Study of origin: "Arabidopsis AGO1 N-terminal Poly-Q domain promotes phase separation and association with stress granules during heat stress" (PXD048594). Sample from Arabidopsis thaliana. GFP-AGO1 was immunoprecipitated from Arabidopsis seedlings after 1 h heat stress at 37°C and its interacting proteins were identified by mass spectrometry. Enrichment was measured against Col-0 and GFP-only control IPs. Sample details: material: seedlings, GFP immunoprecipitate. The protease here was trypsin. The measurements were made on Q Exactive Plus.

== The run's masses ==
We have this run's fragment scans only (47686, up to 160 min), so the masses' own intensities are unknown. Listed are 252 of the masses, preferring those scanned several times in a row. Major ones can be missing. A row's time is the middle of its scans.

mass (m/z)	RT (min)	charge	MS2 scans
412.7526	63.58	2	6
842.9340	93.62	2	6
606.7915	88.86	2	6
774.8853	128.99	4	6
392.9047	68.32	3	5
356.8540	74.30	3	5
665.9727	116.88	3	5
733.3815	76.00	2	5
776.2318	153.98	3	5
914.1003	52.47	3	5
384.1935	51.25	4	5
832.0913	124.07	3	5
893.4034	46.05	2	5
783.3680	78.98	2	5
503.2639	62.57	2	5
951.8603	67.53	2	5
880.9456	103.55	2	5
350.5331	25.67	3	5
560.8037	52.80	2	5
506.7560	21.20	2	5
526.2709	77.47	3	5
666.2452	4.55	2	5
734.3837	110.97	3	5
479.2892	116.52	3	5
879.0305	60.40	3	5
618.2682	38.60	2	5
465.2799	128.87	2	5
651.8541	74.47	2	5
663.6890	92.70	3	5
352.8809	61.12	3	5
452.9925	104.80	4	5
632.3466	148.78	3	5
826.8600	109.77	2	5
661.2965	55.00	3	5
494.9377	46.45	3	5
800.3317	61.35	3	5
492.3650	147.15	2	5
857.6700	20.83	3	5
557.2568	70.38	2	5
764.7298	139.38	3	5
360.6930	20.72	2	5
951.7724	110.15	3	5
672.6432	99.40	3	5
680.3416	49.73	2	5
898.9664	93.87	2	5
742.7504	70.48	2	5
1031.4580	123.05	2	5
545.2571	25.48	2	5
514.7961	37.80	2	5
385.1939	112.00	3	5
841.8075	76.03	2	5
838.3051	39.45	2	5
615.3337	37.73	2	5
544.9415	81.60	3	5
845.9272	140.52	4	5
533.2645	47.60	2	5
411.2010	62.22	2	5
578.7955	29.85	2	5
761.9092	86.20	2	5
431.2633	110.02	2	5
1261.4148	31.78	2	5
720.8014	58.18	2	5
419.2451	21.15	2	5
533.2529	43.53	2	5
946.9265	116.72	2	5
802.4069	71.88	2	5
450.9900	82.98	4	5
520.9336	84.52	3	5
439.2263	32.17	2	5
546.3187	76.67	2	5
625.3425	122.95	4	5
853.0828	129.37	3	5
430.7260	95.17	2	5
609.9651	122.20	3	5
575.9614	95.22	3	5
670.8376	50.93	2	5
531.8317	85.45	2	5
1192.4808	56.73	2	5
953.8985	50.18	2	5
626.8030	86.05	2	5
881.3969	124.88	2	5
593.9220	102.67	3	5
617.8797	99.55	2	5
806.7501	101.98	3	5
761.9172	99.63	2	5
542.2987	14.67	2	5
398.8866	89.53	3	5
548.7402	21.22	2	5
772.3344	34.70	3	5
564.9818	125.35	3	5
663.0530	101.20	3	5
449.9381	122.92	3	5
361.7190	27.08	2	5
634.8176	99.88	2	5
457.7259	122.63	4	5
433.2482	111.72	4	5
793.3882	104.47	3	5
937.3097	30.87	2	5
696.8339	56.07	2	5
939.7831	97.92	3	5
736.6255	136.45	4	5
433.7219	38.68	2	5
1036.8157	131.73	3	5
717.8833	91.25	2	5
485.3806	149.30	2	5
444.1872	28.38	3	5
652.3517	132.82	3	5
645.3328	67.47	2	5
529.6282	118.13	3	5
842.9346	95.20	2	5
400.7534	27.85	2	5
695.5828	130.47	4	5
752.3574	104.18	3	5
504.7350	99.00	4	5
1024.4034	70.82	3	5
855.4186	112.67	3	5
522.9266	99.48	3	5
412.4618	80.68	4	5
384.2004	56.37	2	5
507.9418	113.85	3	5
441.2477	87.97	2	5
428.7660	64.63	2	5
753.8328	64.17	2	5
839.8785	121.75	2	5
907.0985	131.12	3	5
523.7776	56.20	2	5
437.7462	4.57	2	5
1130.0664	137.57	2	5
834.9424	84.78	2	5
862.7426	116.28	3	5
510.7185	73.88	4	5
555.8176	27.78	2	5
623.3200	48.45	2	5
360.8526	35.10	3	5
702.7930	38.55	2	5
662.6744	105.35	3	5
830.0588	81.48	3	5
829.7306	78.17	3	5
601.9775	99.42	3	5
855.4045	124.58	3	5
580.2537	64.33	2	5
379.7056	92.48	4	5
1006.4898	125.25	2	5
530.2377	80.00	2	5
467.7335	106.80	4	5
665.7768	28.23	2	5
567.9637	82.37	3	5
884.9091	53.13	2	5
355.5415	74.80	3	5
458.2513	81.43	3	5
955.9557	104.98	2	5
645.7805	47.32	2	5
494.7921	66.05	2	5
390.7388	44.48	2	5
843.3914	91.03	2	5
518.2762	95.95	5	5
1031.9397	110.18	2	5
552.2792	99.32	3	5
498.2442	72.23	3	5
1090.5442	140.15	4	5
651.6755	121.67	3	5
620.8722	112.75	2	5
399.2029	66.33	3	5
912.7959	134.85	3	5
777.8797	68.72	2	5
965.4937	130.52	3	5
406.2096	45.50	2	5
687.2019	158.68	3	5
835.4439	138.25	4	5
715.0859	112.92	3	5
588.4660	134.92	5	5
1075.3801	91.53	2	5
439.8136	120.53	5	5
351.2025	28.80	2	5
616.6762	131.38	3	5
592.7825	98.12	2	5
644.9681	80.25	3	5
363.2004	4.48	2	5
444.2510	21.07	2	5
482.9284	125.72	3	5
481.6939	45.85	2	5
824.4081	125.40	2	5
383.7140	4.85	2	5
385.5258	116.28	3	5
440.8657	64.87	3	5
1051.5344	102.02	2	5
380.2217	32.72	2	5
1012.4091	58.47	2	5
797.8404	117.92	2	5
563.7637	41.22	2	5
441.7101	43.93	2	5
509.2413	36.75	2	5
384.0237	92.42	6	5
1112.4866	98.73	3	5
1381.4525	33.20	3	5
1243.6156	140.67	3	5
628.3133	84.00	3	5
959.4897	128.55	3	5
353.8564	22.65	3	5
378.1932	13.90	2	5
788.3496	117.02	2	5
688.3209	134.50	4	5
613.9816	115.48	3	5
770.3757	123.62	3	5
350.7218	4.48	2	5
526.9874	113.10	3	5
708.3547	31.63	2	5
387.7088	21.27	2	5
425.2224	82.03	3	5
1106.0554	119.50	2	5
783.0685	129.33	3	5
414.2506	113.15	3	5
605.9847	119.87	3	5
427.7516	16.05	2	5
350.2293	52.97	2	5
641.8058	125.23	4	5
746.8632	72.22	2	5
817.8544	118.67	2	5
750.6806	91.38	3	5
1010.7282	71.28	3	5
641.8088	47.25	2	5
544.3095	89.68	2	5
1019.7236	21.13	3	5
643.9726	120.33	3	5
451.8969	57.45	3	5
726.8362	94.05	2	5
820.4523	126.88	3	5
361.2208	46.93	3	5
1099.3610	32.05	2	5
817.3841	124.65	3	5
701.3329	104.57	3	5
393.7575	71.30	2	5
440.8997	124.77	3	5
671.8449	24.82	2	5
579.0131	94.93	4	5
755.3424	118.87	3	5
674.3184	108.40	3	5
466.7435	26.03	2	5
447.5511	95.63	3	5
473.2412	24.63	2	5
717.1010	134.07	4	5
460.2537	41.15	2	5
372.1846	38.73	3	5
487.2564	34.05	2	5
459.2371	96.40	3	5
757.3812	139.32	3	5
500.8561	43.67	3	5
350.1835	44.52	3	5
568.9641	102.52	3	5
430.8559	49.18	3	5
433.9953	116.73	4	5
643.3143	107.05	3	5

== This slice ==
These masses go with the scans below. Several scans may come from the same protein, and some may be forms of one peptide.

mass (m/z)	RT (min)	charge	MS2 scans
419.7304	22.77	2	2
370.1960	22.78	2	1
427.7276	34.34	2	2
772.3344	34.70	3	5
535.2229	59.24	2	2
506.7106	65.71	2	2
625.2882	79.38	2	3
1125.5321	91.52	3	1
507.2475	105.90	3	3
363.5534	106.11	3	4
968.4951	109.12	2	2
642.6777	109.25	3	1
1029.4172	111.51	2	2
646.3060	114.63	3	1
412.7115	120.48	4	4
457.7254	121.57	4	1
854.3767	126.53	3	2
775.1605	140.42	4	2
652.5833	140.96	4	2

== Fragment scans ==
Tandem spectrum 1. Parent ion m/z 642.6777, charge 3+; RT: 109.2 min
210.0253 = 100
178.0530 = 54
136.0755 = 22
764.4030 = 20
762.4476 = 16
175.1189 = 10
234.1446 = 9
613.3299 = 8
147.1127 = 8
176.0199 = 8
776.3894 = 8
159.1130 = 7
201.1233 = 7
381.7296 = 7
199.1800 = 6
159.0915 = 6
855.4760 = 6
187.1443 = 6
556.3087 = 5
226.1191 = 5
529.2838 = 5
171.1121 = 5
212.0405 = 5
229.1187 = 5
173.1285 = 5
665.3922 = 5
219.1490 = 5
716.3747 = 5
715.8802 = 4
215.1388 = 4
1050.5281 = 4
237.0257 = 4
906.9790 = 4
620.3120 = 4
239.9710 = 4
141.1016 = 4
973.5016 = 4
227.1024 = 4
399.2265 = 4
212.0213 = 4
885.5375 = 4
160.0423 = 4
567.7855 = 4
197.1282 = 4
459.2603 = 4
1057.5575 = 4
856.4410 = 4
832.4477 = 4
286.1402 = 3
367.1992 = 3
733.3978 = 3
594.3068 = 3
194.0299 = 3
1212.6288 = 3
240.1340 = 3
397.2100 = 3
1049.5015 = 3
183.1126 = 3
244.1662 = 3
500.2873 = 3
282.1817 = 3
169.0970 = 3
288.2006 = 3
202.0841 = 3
Ion assignments:
- y1 +K, 147.1127
- y5, 459.2603
- y6 +P, 556.3087
- y7 +G, 613.3299
- y8 +Y, 776.3894
- y10 +LC[Carbamidomethyl], 1049.5015
- y14^2+, 715.8802
- y15^2+ +P, 764.4030
- y18^2+ +GID, 906.9790
- b2 +LG, 171.1121
- b4 +ID, 399.2265
- y12-18^2+, 594.3068
- int GID, 286.1402
- Y immonium, 136.0755
Suggested sequence: LGIDPPKGVLC[Carbamidomethyl]YGPPGTGK
Match confidence: very likely

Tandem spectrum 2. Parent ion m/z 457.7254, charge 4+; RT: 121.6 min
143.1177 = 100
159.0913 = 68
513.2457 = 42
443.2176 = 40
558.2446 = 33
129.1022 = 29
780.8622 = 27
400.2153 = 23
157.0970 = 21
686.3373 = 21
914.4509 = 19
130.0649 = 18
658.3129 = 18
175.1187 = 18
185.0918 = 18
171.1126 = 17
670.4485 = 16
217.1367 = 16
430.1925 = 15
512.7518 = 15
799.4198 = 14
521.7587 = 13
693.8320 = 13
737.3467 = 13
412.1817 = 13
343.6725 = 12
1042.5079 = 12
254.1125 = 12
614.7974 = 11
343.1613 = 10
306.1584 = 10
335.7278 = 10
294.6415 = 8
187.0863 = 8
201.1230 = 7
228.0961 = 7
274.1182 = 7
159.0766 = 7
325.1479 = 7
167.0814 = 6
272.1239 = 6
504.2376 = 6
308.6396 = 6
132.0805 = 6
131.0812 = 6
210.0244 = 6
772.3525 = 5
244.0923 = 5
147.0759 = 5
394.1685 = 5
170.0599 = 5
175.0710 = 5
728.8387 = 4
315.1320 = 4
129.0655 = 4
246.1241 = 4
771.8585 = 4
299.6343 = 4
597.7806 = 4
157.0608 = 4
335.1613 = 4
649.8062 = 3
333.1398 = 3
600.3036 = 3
Ion assignments:
- y1 +R, 175.1187
- y2 +M, 306.1584
- y3 +H, 443.2176
- y4 +D, 558.2446
- y5 +K, 686.3373
- y5^2+, 343.6725
- y6 +L, 799.4198
- y6^2+, 400.2153
- y8 +QD, 1042.5079
- y8^2+, 521.7587
- y9^2+ +W, 614.7974
- y10^2+ +S, 658.3129
- y11^2+ +A, 693.8320
- y12^2+ +S, 737.3467
- y13^2+ +S, 780.8622
- b2 +GL, 171.1126
- b7, 600.3036
- y5-17^2+, 335.1613
- y8-18^2+, 512.7518
- y8-17^2+, 513.2457
- y10-17^2+, 649.8062
- y12-17^2+, 728.8387
- y13-18^2+, 771.8585
- y13-17^2+, 772.3525
- a2, 143.1177
- int SA-28, 131.0812
- int SS-28, 147.0759
- int SS-18, 157.0608
- int PS-28, 157.0970
- int SA, 159.0766
- int PS-18, 167.0814
- int SS, 175.0710
- int PS, 185.0918
- int QD, 244.0923
- int SW-28, 246.1241
- int PSS-18, 254.1125
- int PSS, 272.1239
- int SW, 274.1182
- int SSAS, 333.1398
- int PSSA, 343.1613
- int PSSAS, 430.1925
- W immonium, 159.0913
Suggested sequence: GLPSSASWQDLKDHMR
Match confidence: near certain

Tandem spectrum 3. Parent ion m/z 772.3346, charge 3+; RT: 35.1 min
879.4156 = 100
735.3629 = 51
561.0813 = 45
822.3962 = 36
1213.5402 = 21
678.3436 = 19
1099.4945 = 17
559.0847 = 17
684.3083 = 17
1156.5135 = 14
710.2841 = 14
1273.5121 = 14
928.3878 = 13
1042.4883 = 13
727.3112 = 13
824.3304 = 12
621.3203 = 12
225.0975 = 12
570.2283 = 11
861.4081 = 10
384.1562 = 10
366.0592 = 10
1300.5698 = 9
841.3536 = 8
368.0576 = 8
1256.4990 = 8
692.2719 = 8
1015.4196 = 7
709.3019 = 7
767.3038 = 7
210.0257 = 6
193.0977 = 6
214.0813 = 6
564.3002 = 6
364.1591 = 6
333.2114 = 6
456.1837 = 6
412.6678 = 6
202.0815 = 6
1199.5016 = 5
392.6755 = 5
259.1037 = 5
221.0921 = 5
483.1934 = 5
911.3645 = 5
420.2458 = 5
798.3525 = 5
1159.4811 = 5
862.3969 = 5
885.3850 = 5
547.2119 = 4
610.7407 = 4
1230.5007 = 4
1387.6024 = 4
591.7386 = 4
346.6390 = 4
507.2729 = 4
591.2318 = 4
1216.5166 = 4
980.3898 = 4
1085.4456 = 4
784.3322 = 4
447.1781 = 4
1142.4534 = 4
Ion assignments: none made
Suggested sequence: none found

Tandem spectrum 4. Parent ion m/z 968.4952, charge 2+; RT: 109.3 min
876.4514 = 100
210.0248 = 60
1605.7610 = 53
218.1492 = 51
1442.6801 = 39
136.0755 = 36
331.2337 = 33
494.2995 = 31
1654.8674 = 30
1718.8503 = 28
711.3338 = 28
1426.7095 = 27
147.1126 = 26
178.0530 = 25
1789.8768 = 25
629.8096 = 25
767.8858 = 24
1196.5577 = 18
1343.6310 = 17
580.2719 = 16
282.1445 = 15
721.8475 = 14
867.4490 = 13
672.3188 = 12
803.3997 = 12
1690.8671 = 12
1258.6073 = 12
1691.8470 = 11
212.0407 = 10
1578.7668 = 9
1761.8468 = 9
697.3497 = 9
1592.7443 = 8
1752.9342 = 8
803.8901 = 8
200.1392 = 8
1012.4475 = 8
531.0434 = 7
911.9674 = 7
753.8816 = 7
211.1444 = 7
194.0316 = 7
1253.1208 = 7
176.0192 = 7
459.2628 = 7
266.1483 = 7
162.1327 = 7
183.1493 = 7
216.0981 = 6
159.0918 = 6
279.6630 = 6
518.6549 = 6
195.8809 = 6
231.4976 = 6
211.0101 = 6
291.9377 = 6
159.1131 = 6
Ion assignments:
- y1 +K, 147.1126
- y2 +A, 218.1492
- y3 +L, 331.2337
- y4 +Y, 494.2995
- y15, 1654.8674
- y16^2+ +P, 876.4514
- y17^2+ +A, 911.9674
- b3 +[Acetyl]-AAP, 282.1445
- b8, 711.3338
- b12, 1196.5577
- b13 +F, 1343.6310
- b13^2+, 672.3188
- b14 +V, 1442.6801
- b14^2+, 721.8475
- b15 +Y, 1605.7610
- b16 +L, 1718.8503
- b17 +A, 1789.8768
- y2-18, 200.1392
- y16-18^2+, 867.4490
- int APP, 266.1483
- Y immonium, 136.0755
Suggested sequence: [Acetyl]-AAPPASSSAREEFVYLAK
Match confidence: near certain

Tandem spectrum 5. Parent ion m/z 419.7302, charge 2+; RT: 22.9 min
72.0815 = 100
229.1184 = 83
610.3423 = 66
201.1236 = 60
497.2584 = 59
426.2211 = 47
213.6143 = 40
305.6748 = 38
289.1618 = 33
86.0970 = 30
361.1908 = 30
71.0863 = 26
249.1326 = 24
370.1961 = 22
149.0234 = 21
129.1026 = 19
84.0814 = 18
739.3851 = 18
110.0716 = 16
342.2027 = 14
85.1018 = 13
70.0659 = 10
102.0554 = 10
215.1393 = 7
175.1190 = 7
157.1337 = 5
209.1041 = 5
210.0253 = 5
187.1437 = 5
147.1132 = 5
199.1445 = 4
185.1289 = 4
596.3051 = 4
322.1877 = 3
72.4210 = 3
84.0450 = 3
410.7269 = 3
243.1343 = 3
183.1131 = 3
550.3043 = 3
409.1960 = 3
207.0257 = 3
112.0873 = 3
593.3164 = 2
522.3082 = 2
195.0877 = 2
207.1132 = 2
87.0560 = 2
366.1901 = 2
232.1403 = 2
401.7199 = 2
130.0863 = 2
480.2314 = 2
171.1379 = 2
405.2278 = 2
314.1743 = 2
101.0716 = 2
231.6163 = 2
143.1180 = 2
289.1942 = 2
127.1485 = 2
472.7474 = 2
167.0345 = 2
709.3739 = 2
Ion assignments:
- y1 +R, 175.1190
- y2 +G, 232.1403
- y3 +G, 289.1618
- y4 +H, 426.2211
- y4^2+, 213.6143
- y5 +A, 497.2584
- y5^2+, 249.1326
- y6 +L, 610.3423
- y6^2+, 305.6748
- y7 +E, 739.3851
- y7^2+, 370.1961
- b2 +VE, 229.1184
- b3 +L, 342.2027
- b5 +AH, 550.3043
- y4-17, 409.1960
- y5-17, 480.2314
- y6-17, 593.3164
- y7-18^2+, 361.1908
- a2, 201.1236
- precursor-18^2+, 410.7269
- int LA-28, 157.1337
- int LA, 185.1289
- int HG, 195.0877
- int AH, 209.1041
- int EL-28, 215.1393
- int EL, 243.1343
- int LAH, 322.1877
- V immonium, 72.0815
- E-18 immonium, 84.0450
- L/I immonium, 86.0970
- E immonium, 102.0554
- H immonium, 110.0716
- R-17 immonium, 112.0873
Suggested sequence: VELAHGGR
Match confidence: likely
Close rivals: VEIAHGGR, long shot
I/L variants: identical fragment masses.

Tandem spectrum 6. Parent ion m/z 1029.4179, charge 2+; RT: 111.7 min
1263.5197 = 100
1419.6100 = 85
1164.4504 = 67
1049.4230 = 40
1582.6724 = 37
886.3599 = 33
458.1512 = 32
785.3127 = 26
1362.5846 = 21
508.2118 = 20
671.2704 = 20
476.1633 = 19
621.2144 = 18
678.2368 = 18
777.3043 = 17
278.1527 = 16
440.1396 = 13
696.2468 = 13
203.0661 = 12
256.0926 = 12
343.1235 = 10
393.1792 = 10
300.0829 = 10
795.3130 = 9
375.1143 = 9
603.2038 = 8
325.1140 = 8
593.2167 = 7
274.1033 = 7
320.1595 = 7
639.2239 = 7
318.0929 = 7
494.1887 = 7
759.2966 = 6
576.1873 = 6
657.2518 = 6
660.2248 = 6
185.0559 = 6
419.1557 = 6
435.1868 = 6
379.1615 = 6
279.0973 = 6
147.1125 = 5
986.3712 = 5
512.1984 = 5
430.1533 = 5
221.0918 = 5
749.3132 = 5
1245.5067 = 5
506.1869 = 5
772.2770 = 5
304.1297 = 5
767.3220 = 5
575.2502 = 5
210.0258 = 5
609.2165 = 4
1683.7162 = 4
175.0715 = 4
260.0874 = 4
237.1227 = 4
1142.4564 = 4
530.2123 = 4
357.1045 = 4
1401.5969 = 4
Ion assignments:
- y1 +K, 147.1125
- y2 +M, 278.1527
- y3 +D, 393.1792
- y4 +D, 508.2118
- y5 +Y, 671.2704
- y6 +N, 785.3127
- y7 +T, 886.3599
- y8 +Y, 1049.4230
- y9 +D, 1164.4504
- y10 +V, 1263.5197
- y11 +V, 1362.5846
- y12 +G, 1419.6100
- y13 +Y, 1582.6724
- y14 +T, 1683.7162
- b2 +DS, 203.0661
- b3 +D, 318.0929
- b4 +G, 375.1143
- b5 +T, 476.1633
- b6 +Y, 639.2239
- b7 +G, 696.2468
- b8 +V, 795.3130
- y10-18, 1245.5067
- y12-18, 1401.5969
- b2-18, 185.0559
- b3-18, 300.0829
- b4-18, 357.1045
- b5-18, 458.1512
- b6-18, 621.2144
- b7-18, 678.2368
- b8-18, 777.3043
- a2, 175.0715
- a8, 767.3220
- int YG, 221.0918
- int DGT-18, 256.0926
- int SDG, 260.0874
- int DGT, 274.1033
- int DY, 279.0973
- int YGV, 320.1595
- int YTN, 379.1615
- int DYTN, 494.1887
Suggested sequence: DSDGTYGVVDYTNYDDMK
Match confidence: near certain

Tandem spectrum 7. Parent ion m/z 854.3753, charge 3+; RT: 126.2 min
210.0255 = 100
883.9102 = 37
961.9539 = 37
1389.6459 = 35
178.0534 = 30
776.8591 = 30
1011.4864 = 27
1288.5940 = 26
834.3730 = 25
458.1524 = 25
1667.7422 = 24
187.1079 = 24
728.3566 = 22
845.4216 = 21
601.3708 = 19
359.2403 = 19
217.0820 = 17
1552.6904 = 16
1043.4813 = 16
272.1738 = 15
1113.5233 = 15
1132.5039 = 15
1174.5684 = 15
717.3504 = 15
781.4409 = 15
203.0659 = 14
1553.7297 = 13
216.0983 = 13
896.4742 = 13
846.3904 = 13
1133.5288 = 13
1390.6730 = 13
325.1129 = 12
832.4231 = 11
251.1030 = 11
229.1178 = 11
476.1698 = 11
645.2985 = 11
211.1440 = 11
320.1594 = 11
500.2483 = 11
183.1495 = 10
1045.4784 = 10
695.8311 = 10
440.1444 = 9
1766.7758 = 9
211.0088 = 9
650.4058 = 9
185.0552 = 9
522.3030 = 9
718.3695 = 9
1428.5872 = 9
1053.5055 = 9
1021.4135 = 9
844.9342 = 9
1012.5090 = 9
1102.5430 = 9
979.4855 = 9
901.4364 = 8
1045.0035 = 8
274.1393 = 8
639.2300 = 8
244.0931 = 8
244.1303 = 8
Relative to scan 6, this peptide measures about 503.28 Da heavier. Shared peaks include that scan's b2, b5 and b6. Moved by the same mass: that scan's y1 to 650.4058 (y5 here), y2 to 781.4409 (y6 here), y3 to 896.4742 (y7 here), y4 to 1011.4864 (y8 here), y5 to 1174.5684 (y9 here).
Ion assignments:
- y3 +AIR, 359.2403
- y4 +Y, 522.3030
- y5 +K, 650.4058
- y6 +M, 781.4409
- y7 +D, 896.4742
- y8 +D, 1011.4864
- y9 +Y, 1174.5684
- y10 +N, 1288.5940
- y11 +T, 1389.6459
- y12 +Y, 1552.6904
- y12^2+, 776.8591
- y13 +D, 1667.7422
- y13^2+, 834.3730
- y14 +V, 1766.7758
- y14^2+, 883.9102
- y16^2+ +GV, 961.9539
- y17^2+ +Y, 1043.4813
- b2 +DS, 203.0659
- b5 +DGT, 476.1698
- b6 +Y, 639.2300
- y19-18^2+, 1113.5233
- b2-18, 185.0552
- b5-18, 458.1524
- int TN, 216.0983
- int YGV, 320.1594
Suggested sequence: DSDGTYGVVDYTNYDDMKYAIR
Match confidence: near certain

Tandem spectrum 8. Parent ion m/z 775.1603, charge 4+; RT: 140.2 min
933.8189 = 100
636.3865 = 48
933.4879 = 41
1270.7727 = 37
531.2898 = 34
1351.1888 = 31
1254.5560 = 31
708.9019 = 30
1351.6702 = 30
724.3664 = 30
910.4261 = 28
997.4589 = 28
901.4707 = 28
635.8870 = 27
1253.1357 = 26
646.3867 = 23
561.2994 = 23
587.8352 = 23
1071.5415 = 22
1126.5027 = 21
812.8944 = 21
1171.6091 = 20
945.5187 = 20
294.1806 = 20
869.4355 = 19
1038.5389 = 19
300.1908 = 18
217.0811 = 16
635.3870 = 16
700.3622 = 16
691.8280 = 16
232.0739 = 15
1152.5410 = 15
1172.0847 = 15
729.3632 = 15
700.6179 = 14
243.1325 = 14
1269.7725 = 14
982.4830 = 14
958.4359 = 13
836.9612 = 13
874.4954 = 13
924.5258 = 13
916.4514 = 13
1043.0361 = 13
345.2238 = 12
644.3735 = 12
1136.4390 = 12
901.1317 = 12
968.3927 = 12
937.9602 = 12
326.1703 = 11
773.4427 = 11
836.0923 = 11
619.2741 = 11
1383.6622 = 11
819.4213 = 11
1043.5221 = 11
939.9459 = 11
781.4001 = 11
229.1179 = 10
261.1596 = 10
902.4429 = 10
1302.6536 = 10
Ion assignments:
- y3 +IGR, 345.2238
- y5 +SE, 561.2994
- y6 +Y, 724.3664
- y8 +GE, 910.4261
- y9 +S, 997.4589
- y10 +E, 1126.5027
- y11 +Q, 1254.5560
- y12^2+ +K, 691.8280
- y14^2+ +LE, 812.8944
- y15^2+ +L, 869.4355
- y16^2+ +H, 937.9602
- y18^2+ +PL, 1043.0361
- y19^2+ +G, 1071.5415
- y21^2+ +SI, 1171.6091
- y21^3+, 781.4001
- y22^2+ +Y, 1253.1357
- y23^2+ +V, 1302.6536
- y24^2+ +P, 1351.1888
- y24^3+, 901.1317
- y25^3+ +P, 933.4879
- y25^4+, 700.3622
- b3 +SIV, 300.1908
- y11-17^2+, 619.2741
- int VPP, 294.1806
- y25^4+ M+1, 700.6179
- y24^3+ M+1, 901.4707
- y25^3+ M+1, 933.8189
Suggested sequence: SIVPPVYSIGPLHLLEKQESGEYSEIGR
Match confidence: near certain

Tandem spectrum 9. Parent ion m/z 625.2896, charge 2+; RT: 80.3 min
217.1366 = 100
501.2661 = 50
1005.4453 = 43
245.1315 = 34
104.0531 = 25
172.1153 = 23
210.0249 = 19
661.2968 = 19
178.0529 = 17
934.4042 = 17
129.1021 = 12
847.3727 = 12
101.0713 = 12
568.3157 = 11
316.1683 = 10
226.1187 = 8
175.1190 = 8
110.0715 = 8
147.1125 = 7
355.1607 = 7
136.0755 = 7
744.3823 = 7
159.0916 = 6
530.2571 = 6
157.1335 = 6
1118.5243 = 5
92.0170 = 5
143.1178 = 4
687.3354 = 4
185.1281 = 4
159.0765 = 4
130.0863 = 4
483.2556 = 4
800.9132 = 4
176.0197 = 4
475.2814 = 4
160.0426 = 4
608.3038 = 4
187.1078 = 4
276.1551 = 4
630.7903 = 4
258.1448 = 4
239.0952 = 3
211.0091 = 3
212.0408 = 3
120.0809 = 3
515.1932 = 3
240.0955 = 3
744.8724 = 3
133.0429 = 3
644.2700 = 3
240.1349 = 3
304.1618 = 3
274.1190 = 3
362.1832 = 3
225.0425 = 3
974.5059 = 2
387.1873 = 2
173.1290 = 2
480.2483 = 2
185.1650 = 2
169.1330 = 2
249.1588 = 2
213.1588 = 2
Ion assignments:
- y1 +K, 147.1125
- y2 +E, 276.1551
- y4 +PQ, 501.2661
- y5 +C[Carbamidomethyl], 661.2968
- y6 +W, 847.3727
- y7 +S, 934.4042
- y8 +A, 1005.4453
- y9 +L, 1118.5243
- b2 +ML, 245.1315
- b3 +A, 316.1683
- y1-18, 129.1021
- y1-17, 130.0863
- y2-18, 258.1448
- y3-17, 387.1873
- y4-18, 483.2556
- y5-17, 644.2700
- a2, 217.1366
- int LA-28, 157.1335
- int AS, 159.0765
- int LA, 185.1281
- int PQ, 226.1187
- int SW, 274.1190
- int PQE, 355.1607
- int C[Carbamidomethyl]PQE, 515.1932
- Q immonium, 101.0713
- M immonium, 104.0531
- C(cam) immonium, 133.0429
- W immonium, 159.0916
Suggested sequence: MLASWC[Carbamidomethyl]PQEK
Match confidence: near certain

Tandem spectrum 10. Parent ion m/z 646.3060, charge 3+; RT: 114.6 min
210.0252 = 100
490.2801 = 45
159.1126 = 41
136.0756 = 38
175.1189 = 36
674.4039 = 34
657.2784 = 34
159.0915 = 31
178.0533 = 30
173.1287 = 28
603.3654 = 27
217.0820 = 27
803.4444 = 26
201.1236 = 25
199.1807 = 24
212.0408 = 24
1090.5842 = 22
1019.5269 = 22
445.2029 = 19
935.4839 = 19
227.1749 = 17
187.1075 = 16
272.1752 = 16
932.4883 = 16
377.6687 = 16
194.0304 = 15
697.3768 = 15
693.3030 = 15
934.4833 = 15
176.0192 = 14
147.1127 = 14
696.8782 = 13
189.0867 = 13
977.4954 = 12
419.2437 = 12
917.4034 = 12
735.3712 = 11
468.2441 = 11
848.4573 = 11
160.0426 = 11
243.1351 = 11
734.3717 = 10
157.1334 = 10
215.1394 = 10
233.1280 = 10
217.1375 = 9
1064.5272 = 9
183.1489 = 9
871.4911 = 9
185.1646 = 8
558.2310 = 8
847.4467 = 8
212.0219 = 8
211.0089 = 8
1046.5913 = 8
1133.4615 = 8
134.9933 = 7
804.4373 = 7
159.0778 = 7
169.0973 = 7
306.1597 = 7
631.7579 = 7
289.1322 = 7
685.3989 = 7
Ion assignments:
- y1 +R, 175.1189
- y2 +M, 306.1597
- y3 +L, 419.2437
- y4 +A, 490.2801
- y5 +I, 603.3654
- y6 +A, 674.4039
- y7 +E, 803.4444
- y8 +E, 932.4883
- y9 +S, 1019.5269
- b6, 657.2784
- b7^2+ +P, 377.6687
- b10 +YSE, 1133.4615
- b11^2+ +E, 631.7579
- y2-17, 289.1322
- b10-18^2+, 558.2310
- Y immonium, 136.0756
Suggested sequence: C[Carbamidomethyl]PGRGEPYSEEAIALMR selected as M+1
Match confidence: near certain

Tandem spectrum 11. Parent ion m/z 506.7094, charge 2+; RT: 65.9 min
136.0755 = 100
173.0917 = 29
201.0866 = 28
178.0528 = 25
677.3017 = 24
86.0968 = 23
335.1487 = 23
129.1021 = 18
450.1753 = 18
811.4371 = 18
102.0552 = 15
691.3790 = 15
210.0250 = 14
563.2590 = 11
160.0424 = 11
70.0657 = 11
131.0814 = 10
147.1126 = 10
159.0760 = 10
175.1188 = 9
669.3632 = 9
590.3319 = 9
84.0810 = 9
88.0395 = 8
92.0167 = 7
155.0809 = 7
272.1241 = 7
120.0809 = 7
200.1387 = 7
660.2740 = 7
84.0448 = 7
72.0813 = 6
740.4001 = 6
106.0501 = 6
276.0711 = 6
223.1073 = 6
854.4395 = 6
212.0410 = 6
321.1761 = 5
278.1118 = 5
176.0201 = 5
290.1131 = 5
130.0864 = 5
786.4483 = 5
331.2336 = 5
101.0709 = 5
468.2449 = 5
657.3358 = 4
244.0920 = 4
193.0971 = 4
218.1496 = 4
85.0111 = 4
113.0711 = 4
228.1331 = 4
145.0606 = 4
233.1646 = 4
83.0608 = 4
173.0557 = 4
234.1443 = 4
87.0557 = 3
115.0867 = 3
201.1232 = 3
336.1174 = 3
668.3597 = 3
Ion assignments:
- y1 +R, 175.1188
- y3 +GC, 335.1487
- y4 +D, 450.1753
- y5 +L, 563.2590
- y6 +N, 677.3017
- b2 +DG, 173.0557
- b3 +Y, 336.1174
- a1, 88.0395
- a2, 145.0606
- L/I immonium, 86.0968
- N immonium, 87.0557
- Y immonium, 136.0755
Suggested sequence: DGYNLDGCR
Match confidence: near certain

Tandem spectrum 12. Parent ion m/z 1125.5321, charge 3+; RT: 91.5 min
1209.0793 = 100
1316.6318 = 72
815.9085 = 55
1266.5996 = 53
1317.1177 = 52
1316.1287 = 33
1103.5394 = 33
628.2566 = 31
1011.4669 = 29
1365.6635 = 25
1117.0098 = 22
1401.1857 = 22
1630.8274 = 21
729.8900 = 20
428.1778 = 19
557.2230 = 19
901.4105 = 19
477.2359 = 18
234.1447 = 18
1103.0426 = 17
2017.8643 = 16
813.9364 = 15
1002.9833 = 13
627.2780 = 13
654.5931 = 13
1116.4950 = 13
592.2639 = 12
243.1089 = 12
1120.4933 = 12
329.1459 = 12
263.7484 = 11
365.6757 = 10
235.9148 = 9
Ion assignments:
- y14^2+, 729.8900
- y16 +GD, 1630.8274
- y16^2+, 815.9085
- y20^2+, 1002.9833
- y22^2+ +VT, 1103.0426
- y24^2+ +PD, 1209.0793
- y25^2+ +D, 1266.5996
- y26^2+ +V, 1316.1287
- y27^2+ +V, 1365.6635
- y28^2+ +A, 1401.1857
- b4-17, 428.1778
- b5-17, 557.2230
- b6-18, 627.2780
- b6-17, 628.2566
- int QEA, 329.1459
- y22^2+ M+1, 1103.5394
- y26^2+ M+1, 1316.6318
Suggested sequence: QSTQEAVVDPDVTATSN[Deamidated]GDASAETRGPLTTAQR
Match confidence: very likely

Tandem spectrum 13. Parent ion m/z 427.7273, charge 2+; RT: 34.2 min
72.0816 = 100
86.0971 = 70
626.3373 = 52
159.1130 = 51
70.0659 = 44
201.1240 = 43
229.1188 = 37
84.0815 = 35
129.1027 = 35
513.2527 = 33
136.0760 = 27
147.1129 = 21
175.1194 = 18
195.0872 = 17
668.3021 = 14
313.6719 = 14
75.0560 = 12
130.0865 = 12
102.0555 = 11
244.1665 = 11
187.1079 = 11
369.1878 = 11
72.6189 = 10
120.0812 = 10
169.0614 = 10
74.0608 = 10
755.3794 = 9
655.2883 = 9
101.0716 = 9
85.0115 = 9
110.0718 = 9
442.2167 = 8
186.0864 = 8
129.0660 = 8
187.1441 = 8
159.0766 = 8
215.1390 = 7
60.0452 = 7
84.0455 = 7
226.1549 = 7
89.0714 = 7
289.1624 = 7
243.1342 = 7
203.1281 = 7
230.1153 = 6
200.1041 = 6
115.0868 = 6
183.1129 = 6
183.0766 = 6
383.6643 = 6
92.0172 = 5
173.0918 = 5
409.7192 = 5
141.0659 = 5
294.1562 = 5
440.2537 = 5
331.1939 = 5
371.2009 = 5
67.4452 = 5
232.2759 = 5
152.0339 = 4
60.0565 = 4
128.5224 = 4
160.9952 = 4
Ion assignments:
- y1 +R, 175.1194
- y3 +GG, 289.1624
- y4 +H[Oxidation], 442.2167
- y5 +A, 513.2527
- y6 +L, 626.3373
- y6^2+, 313.6719
- y7 +E, 755.3794
- b2 +VE, 229.1188
- y7-18^2+, 369.1878
- a2, 201.1240
- int EL-28, 215.1390
- int EL, 243.1342
- V immonium, 72.0816
- E-18 immonium, 84.0455
- L/I immonium, 86.0971
- E immonium, 102.0555
- H immonium, 110.0718
Suggested sequence: VELAH[Oxidation]GGR
Match confidence: likely
Close rivals: VEIAH[Oxidation]GGR, long shot
I/L variants: identical fragment masses.

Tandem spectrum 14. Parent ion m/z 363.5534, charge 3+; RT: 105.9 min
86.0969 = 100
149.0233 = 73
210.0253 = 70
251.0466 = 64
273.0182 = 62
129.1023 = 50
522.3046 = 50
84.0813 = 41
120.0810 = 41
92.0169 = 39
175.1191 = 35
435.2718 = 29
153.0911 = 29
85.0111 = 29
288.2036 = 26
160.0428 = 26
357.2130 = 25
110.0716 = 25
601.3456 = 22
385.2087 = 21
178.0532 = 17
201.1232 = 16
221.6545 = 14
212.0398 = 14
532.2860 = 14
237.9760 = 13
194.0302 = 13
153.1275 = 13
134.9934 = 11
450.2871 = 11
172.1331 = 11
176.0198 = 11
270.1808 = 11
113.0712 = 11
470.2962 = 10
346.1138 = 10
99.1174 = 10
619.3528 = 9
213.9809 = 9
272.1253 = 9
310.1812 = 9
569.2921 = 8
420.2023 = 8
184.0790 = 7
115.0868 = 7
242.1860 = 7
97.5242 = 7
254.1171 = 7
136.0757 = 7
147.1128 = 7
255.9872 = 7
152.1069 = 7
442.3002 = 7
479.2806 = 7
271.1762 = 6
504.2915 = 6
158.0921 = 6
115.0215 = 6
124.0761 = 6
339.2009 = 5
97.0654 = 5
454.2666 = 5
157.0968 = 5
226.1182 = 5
Ion assignments:
- y1 +R, 175.1191
- y2 +I, 288.2036
- y3 +F, 435.2718
- y4 +S, 522.3046
- y5 +P, 619.3528
- y5^2+, 310.1812
- b2 +LK, 242.1860
- b3 +D, 357.2130
- b4 +I, 470.2962
- y1-17, 158.0921
- y2-17, 271.1762
- y4-18, 504.2915
- y5-18, 601.3456
- y8-18^2+, 479.2806
- b3-18, 339.2009
- a4, 442.3002
- int KDIP, 454.2666
- K-17 immonium, 84.0813
- L/I immonium, 86.0969
- F immonium, 120.0810
Suggested sequence: LKDIPSFIR
Match confidence: near certain

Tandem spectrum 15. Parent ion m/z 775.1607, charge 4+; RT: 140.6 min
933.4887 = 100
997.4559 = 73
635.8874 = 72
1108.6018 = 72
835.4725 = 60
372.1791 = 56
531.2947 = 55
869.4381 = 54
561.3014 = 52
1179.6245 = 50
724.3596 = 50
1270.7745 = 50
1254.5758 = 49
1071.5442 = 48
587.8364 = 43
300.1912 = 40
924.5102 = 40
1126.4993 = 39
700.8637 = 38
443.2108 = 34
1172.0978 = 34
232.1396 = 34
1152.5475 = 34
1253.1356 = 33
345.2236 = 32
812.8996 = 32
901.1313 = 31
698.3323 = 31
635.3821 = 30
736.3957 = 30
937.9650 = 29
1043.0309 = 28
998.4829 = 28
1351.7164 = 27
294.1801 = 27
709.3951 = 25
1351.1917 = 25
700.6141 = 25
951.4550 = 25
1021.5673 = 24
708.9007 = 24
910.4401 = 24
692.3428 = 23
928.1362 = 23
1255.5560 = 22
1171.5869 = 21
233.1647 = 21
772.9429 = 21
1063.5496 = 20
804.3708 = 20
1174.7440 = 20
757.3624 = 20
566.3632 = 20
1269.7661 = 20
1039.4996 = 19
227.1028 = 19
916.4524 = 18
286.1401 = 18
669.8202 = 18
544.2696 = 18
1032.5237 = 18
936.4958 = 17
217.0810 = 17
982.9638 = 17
Same precursor as scan 8 and at about the same time. Shared peaks include scan 8's y16^2+, y18^2+, y19^2+, y21^2+, y22^2+, y24^2+, y24^3+ and y25^3+.
Ion assignments:
- y2 +GR, 232.1396
- y3 +I, 345.2236
- y5 +SE, 561.3014
- y6 +Y, 724.3596
- y9 +SGE, 997.4559
- y10 +E, 1126.4993
- y14^2+, 812.8996
- y15^2+ +L, 869.4381
- y16^2+ +H, 937.9650
- y18^2+ +PL, 1043.0309
- y19^2+ +G, 1071.5442
- y21^2+ +SI, 1171.5869
- y22^2+ +Y, 1253.1356
- y24^2+ +PV, 1351.1917
- y24^3+, 901.1313
- y25^3+ +P, 933.4887
- b3 +SIV, 300.1912
- y5-17, 544.2696
- y14-17^2+, 804.3708
- int VPP, 294.1801
- y21^2+ M+1, 1172.0978
Suggested sequence: SIVPPVYSIGPLHLLEKQESGEYSEIGR
Match confidence: near certain

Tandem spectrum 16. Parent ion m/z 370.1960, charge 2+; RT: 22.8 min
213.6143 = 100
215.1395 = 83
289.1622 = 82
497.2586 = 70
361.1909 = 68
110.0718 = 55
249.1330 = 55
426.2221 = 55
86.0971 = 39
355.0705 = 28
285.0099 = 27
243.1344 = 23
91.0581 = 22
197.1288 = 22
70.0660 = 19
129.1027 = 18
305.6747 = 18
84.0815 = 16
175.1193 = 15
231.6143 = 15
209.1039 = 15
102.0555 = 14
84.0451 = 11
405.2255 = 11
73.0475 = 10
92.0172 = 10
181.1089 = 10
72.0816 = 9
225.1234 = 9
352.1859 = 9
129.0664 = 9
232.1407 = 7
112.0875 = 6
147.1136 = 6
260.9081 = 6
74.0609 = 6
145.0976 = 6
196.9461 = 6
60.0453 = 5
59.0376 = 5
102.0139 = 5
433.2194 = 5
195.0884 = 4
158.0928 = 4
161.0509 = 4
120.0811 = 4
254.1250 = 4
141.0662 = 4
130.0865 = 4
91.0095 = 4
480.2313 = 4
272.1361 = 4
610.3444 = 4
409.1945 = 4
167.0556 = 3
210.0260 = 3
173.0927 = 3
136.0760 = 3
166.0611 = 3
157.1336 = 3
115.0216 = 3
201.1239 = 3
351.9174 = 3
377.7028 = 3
Ion assignments:
- y1 +R, 175.1193
- y2 +G, 232.1407
- y3 +G, 289.1622
- y4 +H, 426.2221
- y4^2+, 213.6143
- y5 +A, 497.2586
- y5^2+, 249.1330
- y6 +L, 610.3444
- y6^2+, 305.6747
- b2 +EL, 243.1344
- y1-17, 158.0928
- y3-17, 272.1361
- y4-17, 409.1945
- y5-17, 480.2313
- b2-18, 225.1234
- b4-18, 433.2194
- a1, 102.0555
- a2, 215.1395
- precursor-18^2+, 361.1909
- int AH-28, 181.1089
- int HG, 195.0884
- int AH, 209.1039
- E-18 immonium, 84.0451
- L/I immonium, 86.0971
- H immonium, 110.0718
- R-17 immonium, 112.0875
Suggested sequence: ELAHGGR
Match confidence: likely
Close rivals: EIAHGGR, long shot
I/L variants: identical fragment masses.

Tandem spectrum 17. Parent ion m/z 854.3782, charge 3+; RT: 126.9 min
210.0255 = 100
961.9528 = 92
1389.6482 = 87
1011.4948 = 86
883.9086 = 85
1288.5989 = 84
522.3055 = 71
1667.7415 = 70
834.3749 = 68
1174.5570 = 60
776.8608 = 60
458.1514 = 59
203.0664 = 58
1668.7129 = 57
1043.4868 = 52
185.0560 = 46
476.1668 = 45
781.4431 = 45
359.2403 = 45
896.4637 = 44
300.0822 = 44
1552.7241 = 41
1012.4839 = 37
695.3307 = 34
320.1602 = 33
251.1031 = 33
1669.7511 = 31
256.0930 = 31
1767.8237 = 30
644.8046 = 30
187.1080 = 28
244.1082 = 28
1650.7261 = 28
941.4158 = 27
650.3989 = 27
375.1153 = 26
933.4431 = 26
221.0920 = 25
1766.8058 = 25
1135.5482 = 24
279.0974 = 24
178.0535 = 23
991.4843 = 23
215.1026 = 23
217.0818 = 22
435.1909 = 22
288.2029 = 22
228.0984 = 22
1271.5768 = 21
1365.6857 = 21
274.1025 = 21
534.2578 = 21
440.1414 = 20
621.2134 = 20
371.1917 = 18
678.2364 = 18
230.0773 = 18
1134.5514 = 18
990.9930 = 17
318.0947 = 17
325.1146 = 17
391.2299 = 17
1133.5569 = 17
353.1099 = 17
The same precursor as scan 7. Recurring here: scan 7's y12, y12^2+, y13, y13^2+, y14, y14^2+, y16^2+ and y17^2+.
Ion assignments:
- y2 +IR, 288.2029
- y3 +A, 359.2403
- y4 +Y, 522.3055
- y5 +K, 650.3989
- y6 +M, 781.4431
- y7 +D, 896.4637
- y8 +D, 1011.4948
- y9 +Y, 1174.5570
- y10 +N, 1288.5989
- y10^2+, 644.8046
- y11 +T, 1389.6482
- y11^2+, 695.3307
- y12 +Y, 1552.7241
- y12^2+, 776.8608
- y13 +D, 1667.7415
- y13^2+, 834.3749
- y14 +V, 1766.8058
- y14^2+, 883.9086
- y15^2+ +V, 933.4431
- y16^2+ +G, 961.9528
- y17^2+ +Y, 1043.4868
- b2 +DS, 203.0664
- b3 +D, 318.0947
- b4 +G, 375.1153
- b5 +T, 476.1668
- y10-17, 1271.5768
- y13-17, 1650.7261
- b2-18, 185.0560
- b3-18, 300.0822
- b5-18, 458.1514
- b6-18, 621.2134
- b7-18, 678.2364
- int VD-28, 187.1080
- int VD, 215.1026
- int YG, 221.0920
- int DY-28, 251.1031
- int DGT-18, 256.0930
- int DGT, 274.1025
- int DY, 279.0974
- int YGV, 320.1602
- int GVVD, 371.1917
- y14 M+1, 1767.8237
Suggested sequence: DSDGTYGVVDYTNYDDMKYAIR
Match confidence: near certain

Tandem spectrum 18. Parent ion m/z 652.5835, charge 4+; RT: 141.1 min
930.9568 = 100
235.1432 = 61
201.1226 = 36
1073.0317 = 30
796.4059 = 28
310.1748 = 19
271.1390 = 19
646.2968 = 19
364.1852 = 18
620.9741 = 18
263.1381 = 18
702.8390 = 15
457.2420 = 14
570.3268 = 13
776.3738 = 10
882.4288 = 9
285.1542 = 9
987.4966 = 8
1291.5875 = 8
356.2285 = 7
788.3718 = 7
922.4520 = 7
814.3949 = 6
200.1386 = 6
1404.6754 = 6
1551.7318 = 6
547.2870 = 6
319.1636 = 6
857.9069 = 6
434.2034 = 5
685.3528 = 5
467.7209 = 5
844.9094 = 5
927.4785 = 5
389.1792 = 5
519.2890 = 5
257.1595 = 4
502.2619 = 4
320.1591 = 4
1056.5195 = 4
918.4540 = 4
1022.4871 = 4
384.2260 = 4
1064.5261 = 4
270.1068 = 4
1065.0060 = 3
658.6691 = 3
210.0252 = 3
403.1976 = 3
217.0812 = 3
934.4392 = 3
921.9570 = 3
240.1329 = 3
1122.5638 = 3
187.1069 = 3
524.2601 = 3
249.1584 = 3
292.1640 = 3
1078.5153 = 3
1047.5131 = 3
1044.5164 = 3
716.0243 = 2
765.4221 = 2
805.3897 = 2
Ion assignments:
- y2 +YK, 310.1748
- y3 +F, 457.2420
- y4 +I, 570.3268
- y5 +D, 685.3528
- y6 +E, 814.3949
- y7 +I, 927.4785
- y8 +E, 1056.5195
- y12^2+, 796.4059
- y14^2+ +GD, 882.4288
- y15^2+ +P, 930.9568
- y15^3+, 620.9741
- y16^2+ +L, 987.4966
- y16^3+, 658.6691
- y17^2+ +N, 1044.5164
- y18^2+ +G, 1073.0317
- y19^2+ +V, 1122.5638
- b2 +SI, 201.1226
- b3 +Y, 364.1852
- y2-18, 292.1640
- y13-18^2+, 844.9094
- y15-18^2+, 921.9570
- y18-17^2+, 1064.5261
- b5-18, 502.2619
- int YV-28, 235.1432
- int YV, 263.1381
- int PGD, 270.1068
- int VGN, 271.1390
- int GNL, 285.1542
- int YVG, 320.1591
- int YVGN, 434.2034
Suggested sequence: SIYVGNLPGDIREHEIEDIFYK
Match confidence: near certain

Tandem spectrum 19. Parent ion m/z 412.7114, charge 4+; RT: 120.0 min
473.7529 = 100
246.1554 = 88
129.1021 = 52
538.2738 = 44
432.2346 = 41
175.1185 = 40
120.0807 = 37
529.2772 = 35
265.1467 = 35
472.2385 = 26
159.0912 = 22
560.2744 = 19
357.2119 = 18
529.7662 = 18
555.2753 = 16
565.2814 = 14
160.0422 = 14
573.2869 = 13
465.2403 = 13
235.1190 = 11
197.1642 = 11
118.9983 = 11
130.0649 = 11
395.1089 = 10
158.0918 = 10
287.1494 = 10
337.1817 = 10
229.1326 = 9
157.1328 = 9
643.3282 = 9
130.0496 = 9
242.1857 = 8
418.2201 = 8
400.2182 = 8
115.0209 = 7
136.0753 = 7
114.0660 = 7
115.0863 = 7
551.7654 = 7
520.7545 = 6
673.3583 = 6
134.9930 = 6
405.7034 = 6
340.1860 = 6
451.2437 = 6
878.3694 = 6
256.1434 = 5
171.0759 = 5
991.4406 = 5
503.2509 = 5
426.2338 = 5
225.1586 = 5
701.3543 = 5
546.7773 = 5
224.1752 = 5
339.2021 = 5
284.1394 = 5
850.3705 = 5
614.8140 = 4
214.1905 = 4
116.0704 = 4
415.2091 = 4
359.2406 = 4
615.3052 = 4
Ion assignments:
- y1 +R, 175.1185
- y2 +A, 246.1554
- y3 +W, 432.2346
- y4^2+ +P, 265.1467
- y5 +N, 643.3282
- y6^2+ +R, 400.2182
- y7^2+ +F, 473.7529
- y8^2+ +E, 538.2738
- b2 +KL, 242.1857
- b3 +D, 357.2119
- b4 +D, 472.2385
- b5 +T, 573.2869
- b5^2+, 287.1494
- b8^2+ +EFR, 503.2509
- b9^2+ +N, 560.2744
- y1-17, 158.0918
- y3-17, 415.2091
- y7-17^2+, 465.2403
- y8-17^2+, 529.7662
- b2-18, 224.1752
- b2-17, 225.1586
- b3-18, 339.2021
- b3-17, 340.1860
- b5-18, 555.2753
- b9-17^2+, 551.7654
- a2, 214.1905
- int PW-28, 256.1434
- int PW, 284.1394
- int FRN, 418.2201
- F immonium, 120.0807
- W immonium, 159.0912
Suggested sequence: KLDDTEFRNPWAR
Match confidence: near certain

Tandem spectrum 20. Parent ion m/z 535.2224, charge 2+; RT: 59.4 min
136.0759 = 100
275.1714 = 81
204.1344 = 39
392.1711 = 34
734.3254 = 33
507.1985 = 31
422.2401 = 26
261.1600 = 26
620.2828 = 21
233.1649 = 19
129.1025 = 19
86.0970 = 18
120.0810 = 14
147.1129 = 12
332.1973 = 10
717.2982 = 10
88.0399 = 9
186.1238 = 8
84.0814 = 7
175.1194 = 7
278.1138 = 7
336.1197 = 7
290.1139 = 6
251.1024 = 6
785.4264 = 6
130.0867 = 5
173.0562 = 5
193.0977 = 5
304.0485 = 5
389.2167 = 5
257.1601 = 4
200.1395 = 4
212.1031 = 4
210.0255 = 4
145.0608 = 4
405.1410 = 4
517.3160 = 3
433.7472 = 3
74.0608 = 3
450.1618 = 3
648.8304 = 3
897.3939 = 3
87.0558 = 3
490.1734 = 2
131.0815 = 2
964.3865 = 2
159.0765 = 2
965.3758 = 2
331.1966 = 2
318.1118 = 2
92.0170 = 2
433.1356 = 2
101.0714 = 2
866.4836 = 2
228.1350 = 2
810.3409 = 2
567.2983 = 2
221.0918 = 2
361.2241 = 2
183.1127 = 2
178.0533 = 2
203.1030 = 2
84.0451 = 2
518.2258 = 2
Relative to scan 11, this peptide measures about 57.03 Da heavier. Recurring here: that scan's b2, b3 and y1. Moved by the same mass: that scan's y3 to 392.1711, y4 to 507.1985, y5 to 620.2828, y6 to 734.3254.
Ion assignments:
- y1 +R, 175.1194
- y3 +GC[Carbamidomethyl], 392.1711
- y4 +D, 507.1985
- y5 +L, 620.2828
- y6 +N, 734.3254
- y7 +Y, 897.3939
- b2 +DG, 173.0562
- b3 +Y, 336.1197
- b4 +N, 450.1618
- y4-17, 490.1734
- y6-17, 717.2982
- b3-18, 318.1118
- b4-17, 433.1356
- a1, 88.0399
- a2, 145.0608
- int GY-28, 193.0977
- int NL-28, 200.1395
- int GY, 221.0918
- int NL, 228.1350
- int YN, 278.1138
- L/I immonium, 86.0970
- N immonium, 87.0558
- Y immonium, 136.0759
Suggested sequence: DGYNLDGC[Carbamidomethyl]R
Match confidence: near certain

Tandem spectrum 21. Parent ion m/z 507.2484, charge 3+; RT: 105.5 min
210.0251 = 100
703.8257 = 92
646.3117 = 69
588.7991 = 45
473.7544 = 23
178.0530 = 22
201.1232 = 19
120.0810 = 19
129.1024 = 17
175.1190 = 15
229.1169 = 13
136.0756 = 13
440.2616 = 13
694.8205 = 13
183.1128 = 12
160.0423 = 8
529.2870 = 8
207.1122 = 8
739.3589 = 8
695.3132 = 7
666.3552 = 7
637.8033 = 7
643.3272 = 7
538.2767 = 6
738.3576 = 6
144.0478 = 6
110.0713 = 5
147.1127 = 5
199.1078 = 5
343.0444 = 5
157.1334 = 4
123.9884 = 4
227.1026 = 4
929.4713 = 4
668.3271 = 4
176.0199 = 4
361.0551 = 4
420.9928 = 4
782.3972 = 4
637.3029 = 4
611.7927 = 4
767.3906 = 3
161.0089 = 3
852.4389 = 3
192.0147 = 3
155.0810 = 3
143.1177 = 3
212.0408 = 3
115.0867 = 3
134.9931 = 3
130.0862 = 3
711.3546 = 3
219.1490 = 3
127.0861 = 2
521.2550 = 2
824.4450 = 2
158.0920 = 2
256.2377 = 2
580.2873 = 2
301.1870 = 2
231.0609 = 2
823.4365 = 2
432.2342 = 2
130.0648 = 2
Relative to scan 19, this peptide measures about 128.09 Da lighter. Shared peaks include scan 19's y1, y3, y5, y7^2+ and y8^2+. Shifted by that mass: scan 19's b3 to 229.1169 (b2 here).
Ion assignments:
- y1 +R, 175.1190
- y3 +WA, 432.2342
- y4 +P, 529.2870
- y5 +N, 643.3272
- y7^2+ +FR, 473.7544
- y8^2+ +E, 538.2767
- y9^2+ +T, 588.7991
- y10^2+ +D, 646.3117
- y11^2+ +D, 703.8257
- b2 +LD, 229.1169
- y1-17, 158.0920
- y6-17, 782.3972
- y7-17, 929.4713
- y9-17^2+, 580.2873
- y10-18^2+, 637.3029
- y11-18^2+, 694.8205
- y11-17^2+, 695.3132
- a2, 201.1232
- int DD, 231.0609
- F immonium, 120.0810
Suggested sequence: LDDTEFRNPWAR
Match confidence: near certain

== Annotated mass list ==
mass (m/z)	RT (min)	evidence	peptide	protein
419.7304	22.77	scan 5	VELAHGGR (I or L uncertain)	SR34A (or a close relative)
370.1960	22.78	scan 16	ELAHGGR (I or L uncertain)	SR34A (or a close relative)
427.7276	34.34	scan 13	VELAH[Oxidation]GGR (I or L uncertain)	SR34A (or a close relative)
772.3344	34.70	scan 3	unknown	-
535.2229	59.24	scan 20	DGYNLDGC[Carbamidomethyl]R	SR34A
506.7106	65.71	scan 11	DGYNLDGCR	SR34A
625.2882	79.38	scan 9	MLASWC[Carbamidomethyl]PQEK	UGT85A2 (or a close relative)
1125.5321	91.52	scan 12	QSTQEAVVDPDVTATSN[Deamidated]GDASAETRGPLTTAQR	TSN2
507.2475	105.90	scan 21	LDDTEFRNPWAR	SR34A
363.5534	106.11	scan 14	LKDIPSFIR	UGT85A2 (or a close relative)
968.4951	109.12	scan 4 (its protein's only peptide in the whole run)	[Acetyl]-AAPPASSSAREEFVYLAK	GRF4 (rests on one peptide)
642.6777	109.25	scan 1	LGIDPPKGVLC[Carbamidomethyl]YGPPGTGK	RPT1A
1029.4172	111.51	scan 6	DSDGTYGVVDYTNYDDMK	SR34A
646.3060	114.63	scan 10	C[Carbamidomethyl]PGRGEPYSEEAIALMR selected as M+1	TSN2
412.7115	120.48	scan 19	KLDDTEFRNPWAR	SR34A
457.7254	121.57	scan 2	GLPSSASWQDLKDHMR	SR34A (or a close relative)
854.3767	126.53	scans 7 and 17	DSDGTYGVVDYTNYDDMKYAIR	SR34A
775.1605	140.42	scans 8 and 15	SIVPPVYSIGPLHLLEKQESGEYSEIGR	UGT85A2
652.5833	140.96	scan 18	SIYVGNLPGDIREHEIEDIFYK	SR34A

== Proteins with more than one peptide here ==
- Scans 2, 5, 6, 7, 11, 13, 16, 17, 18, 19, 20 and 21: 9 peptides of Serine/arginine-rich splicing factor SR34A (SR34A, A2RVS6). These scans cover residues 8-29, 66-74, 77-84, 128-143 and 156-190 of its 300 residues. 3 of the peptides could also come from a close relative.
- Scans 8, 9, 14 and 15: 3 peptides of UDP-glycosyltransferase 85A2 (UGT85A2, Q9ZWJ3). These scans cover residues 194-202, 245-272 and 355-364 of its 481 residues. 2 of the peptides could also come from a close relative.
- Scans 10 and 12: 2 peptides of Ribonuclease TUDOR 2 (TSN2, Q9FLT0). These scans cover residues 230-262 and 617-633 of its 985 residues.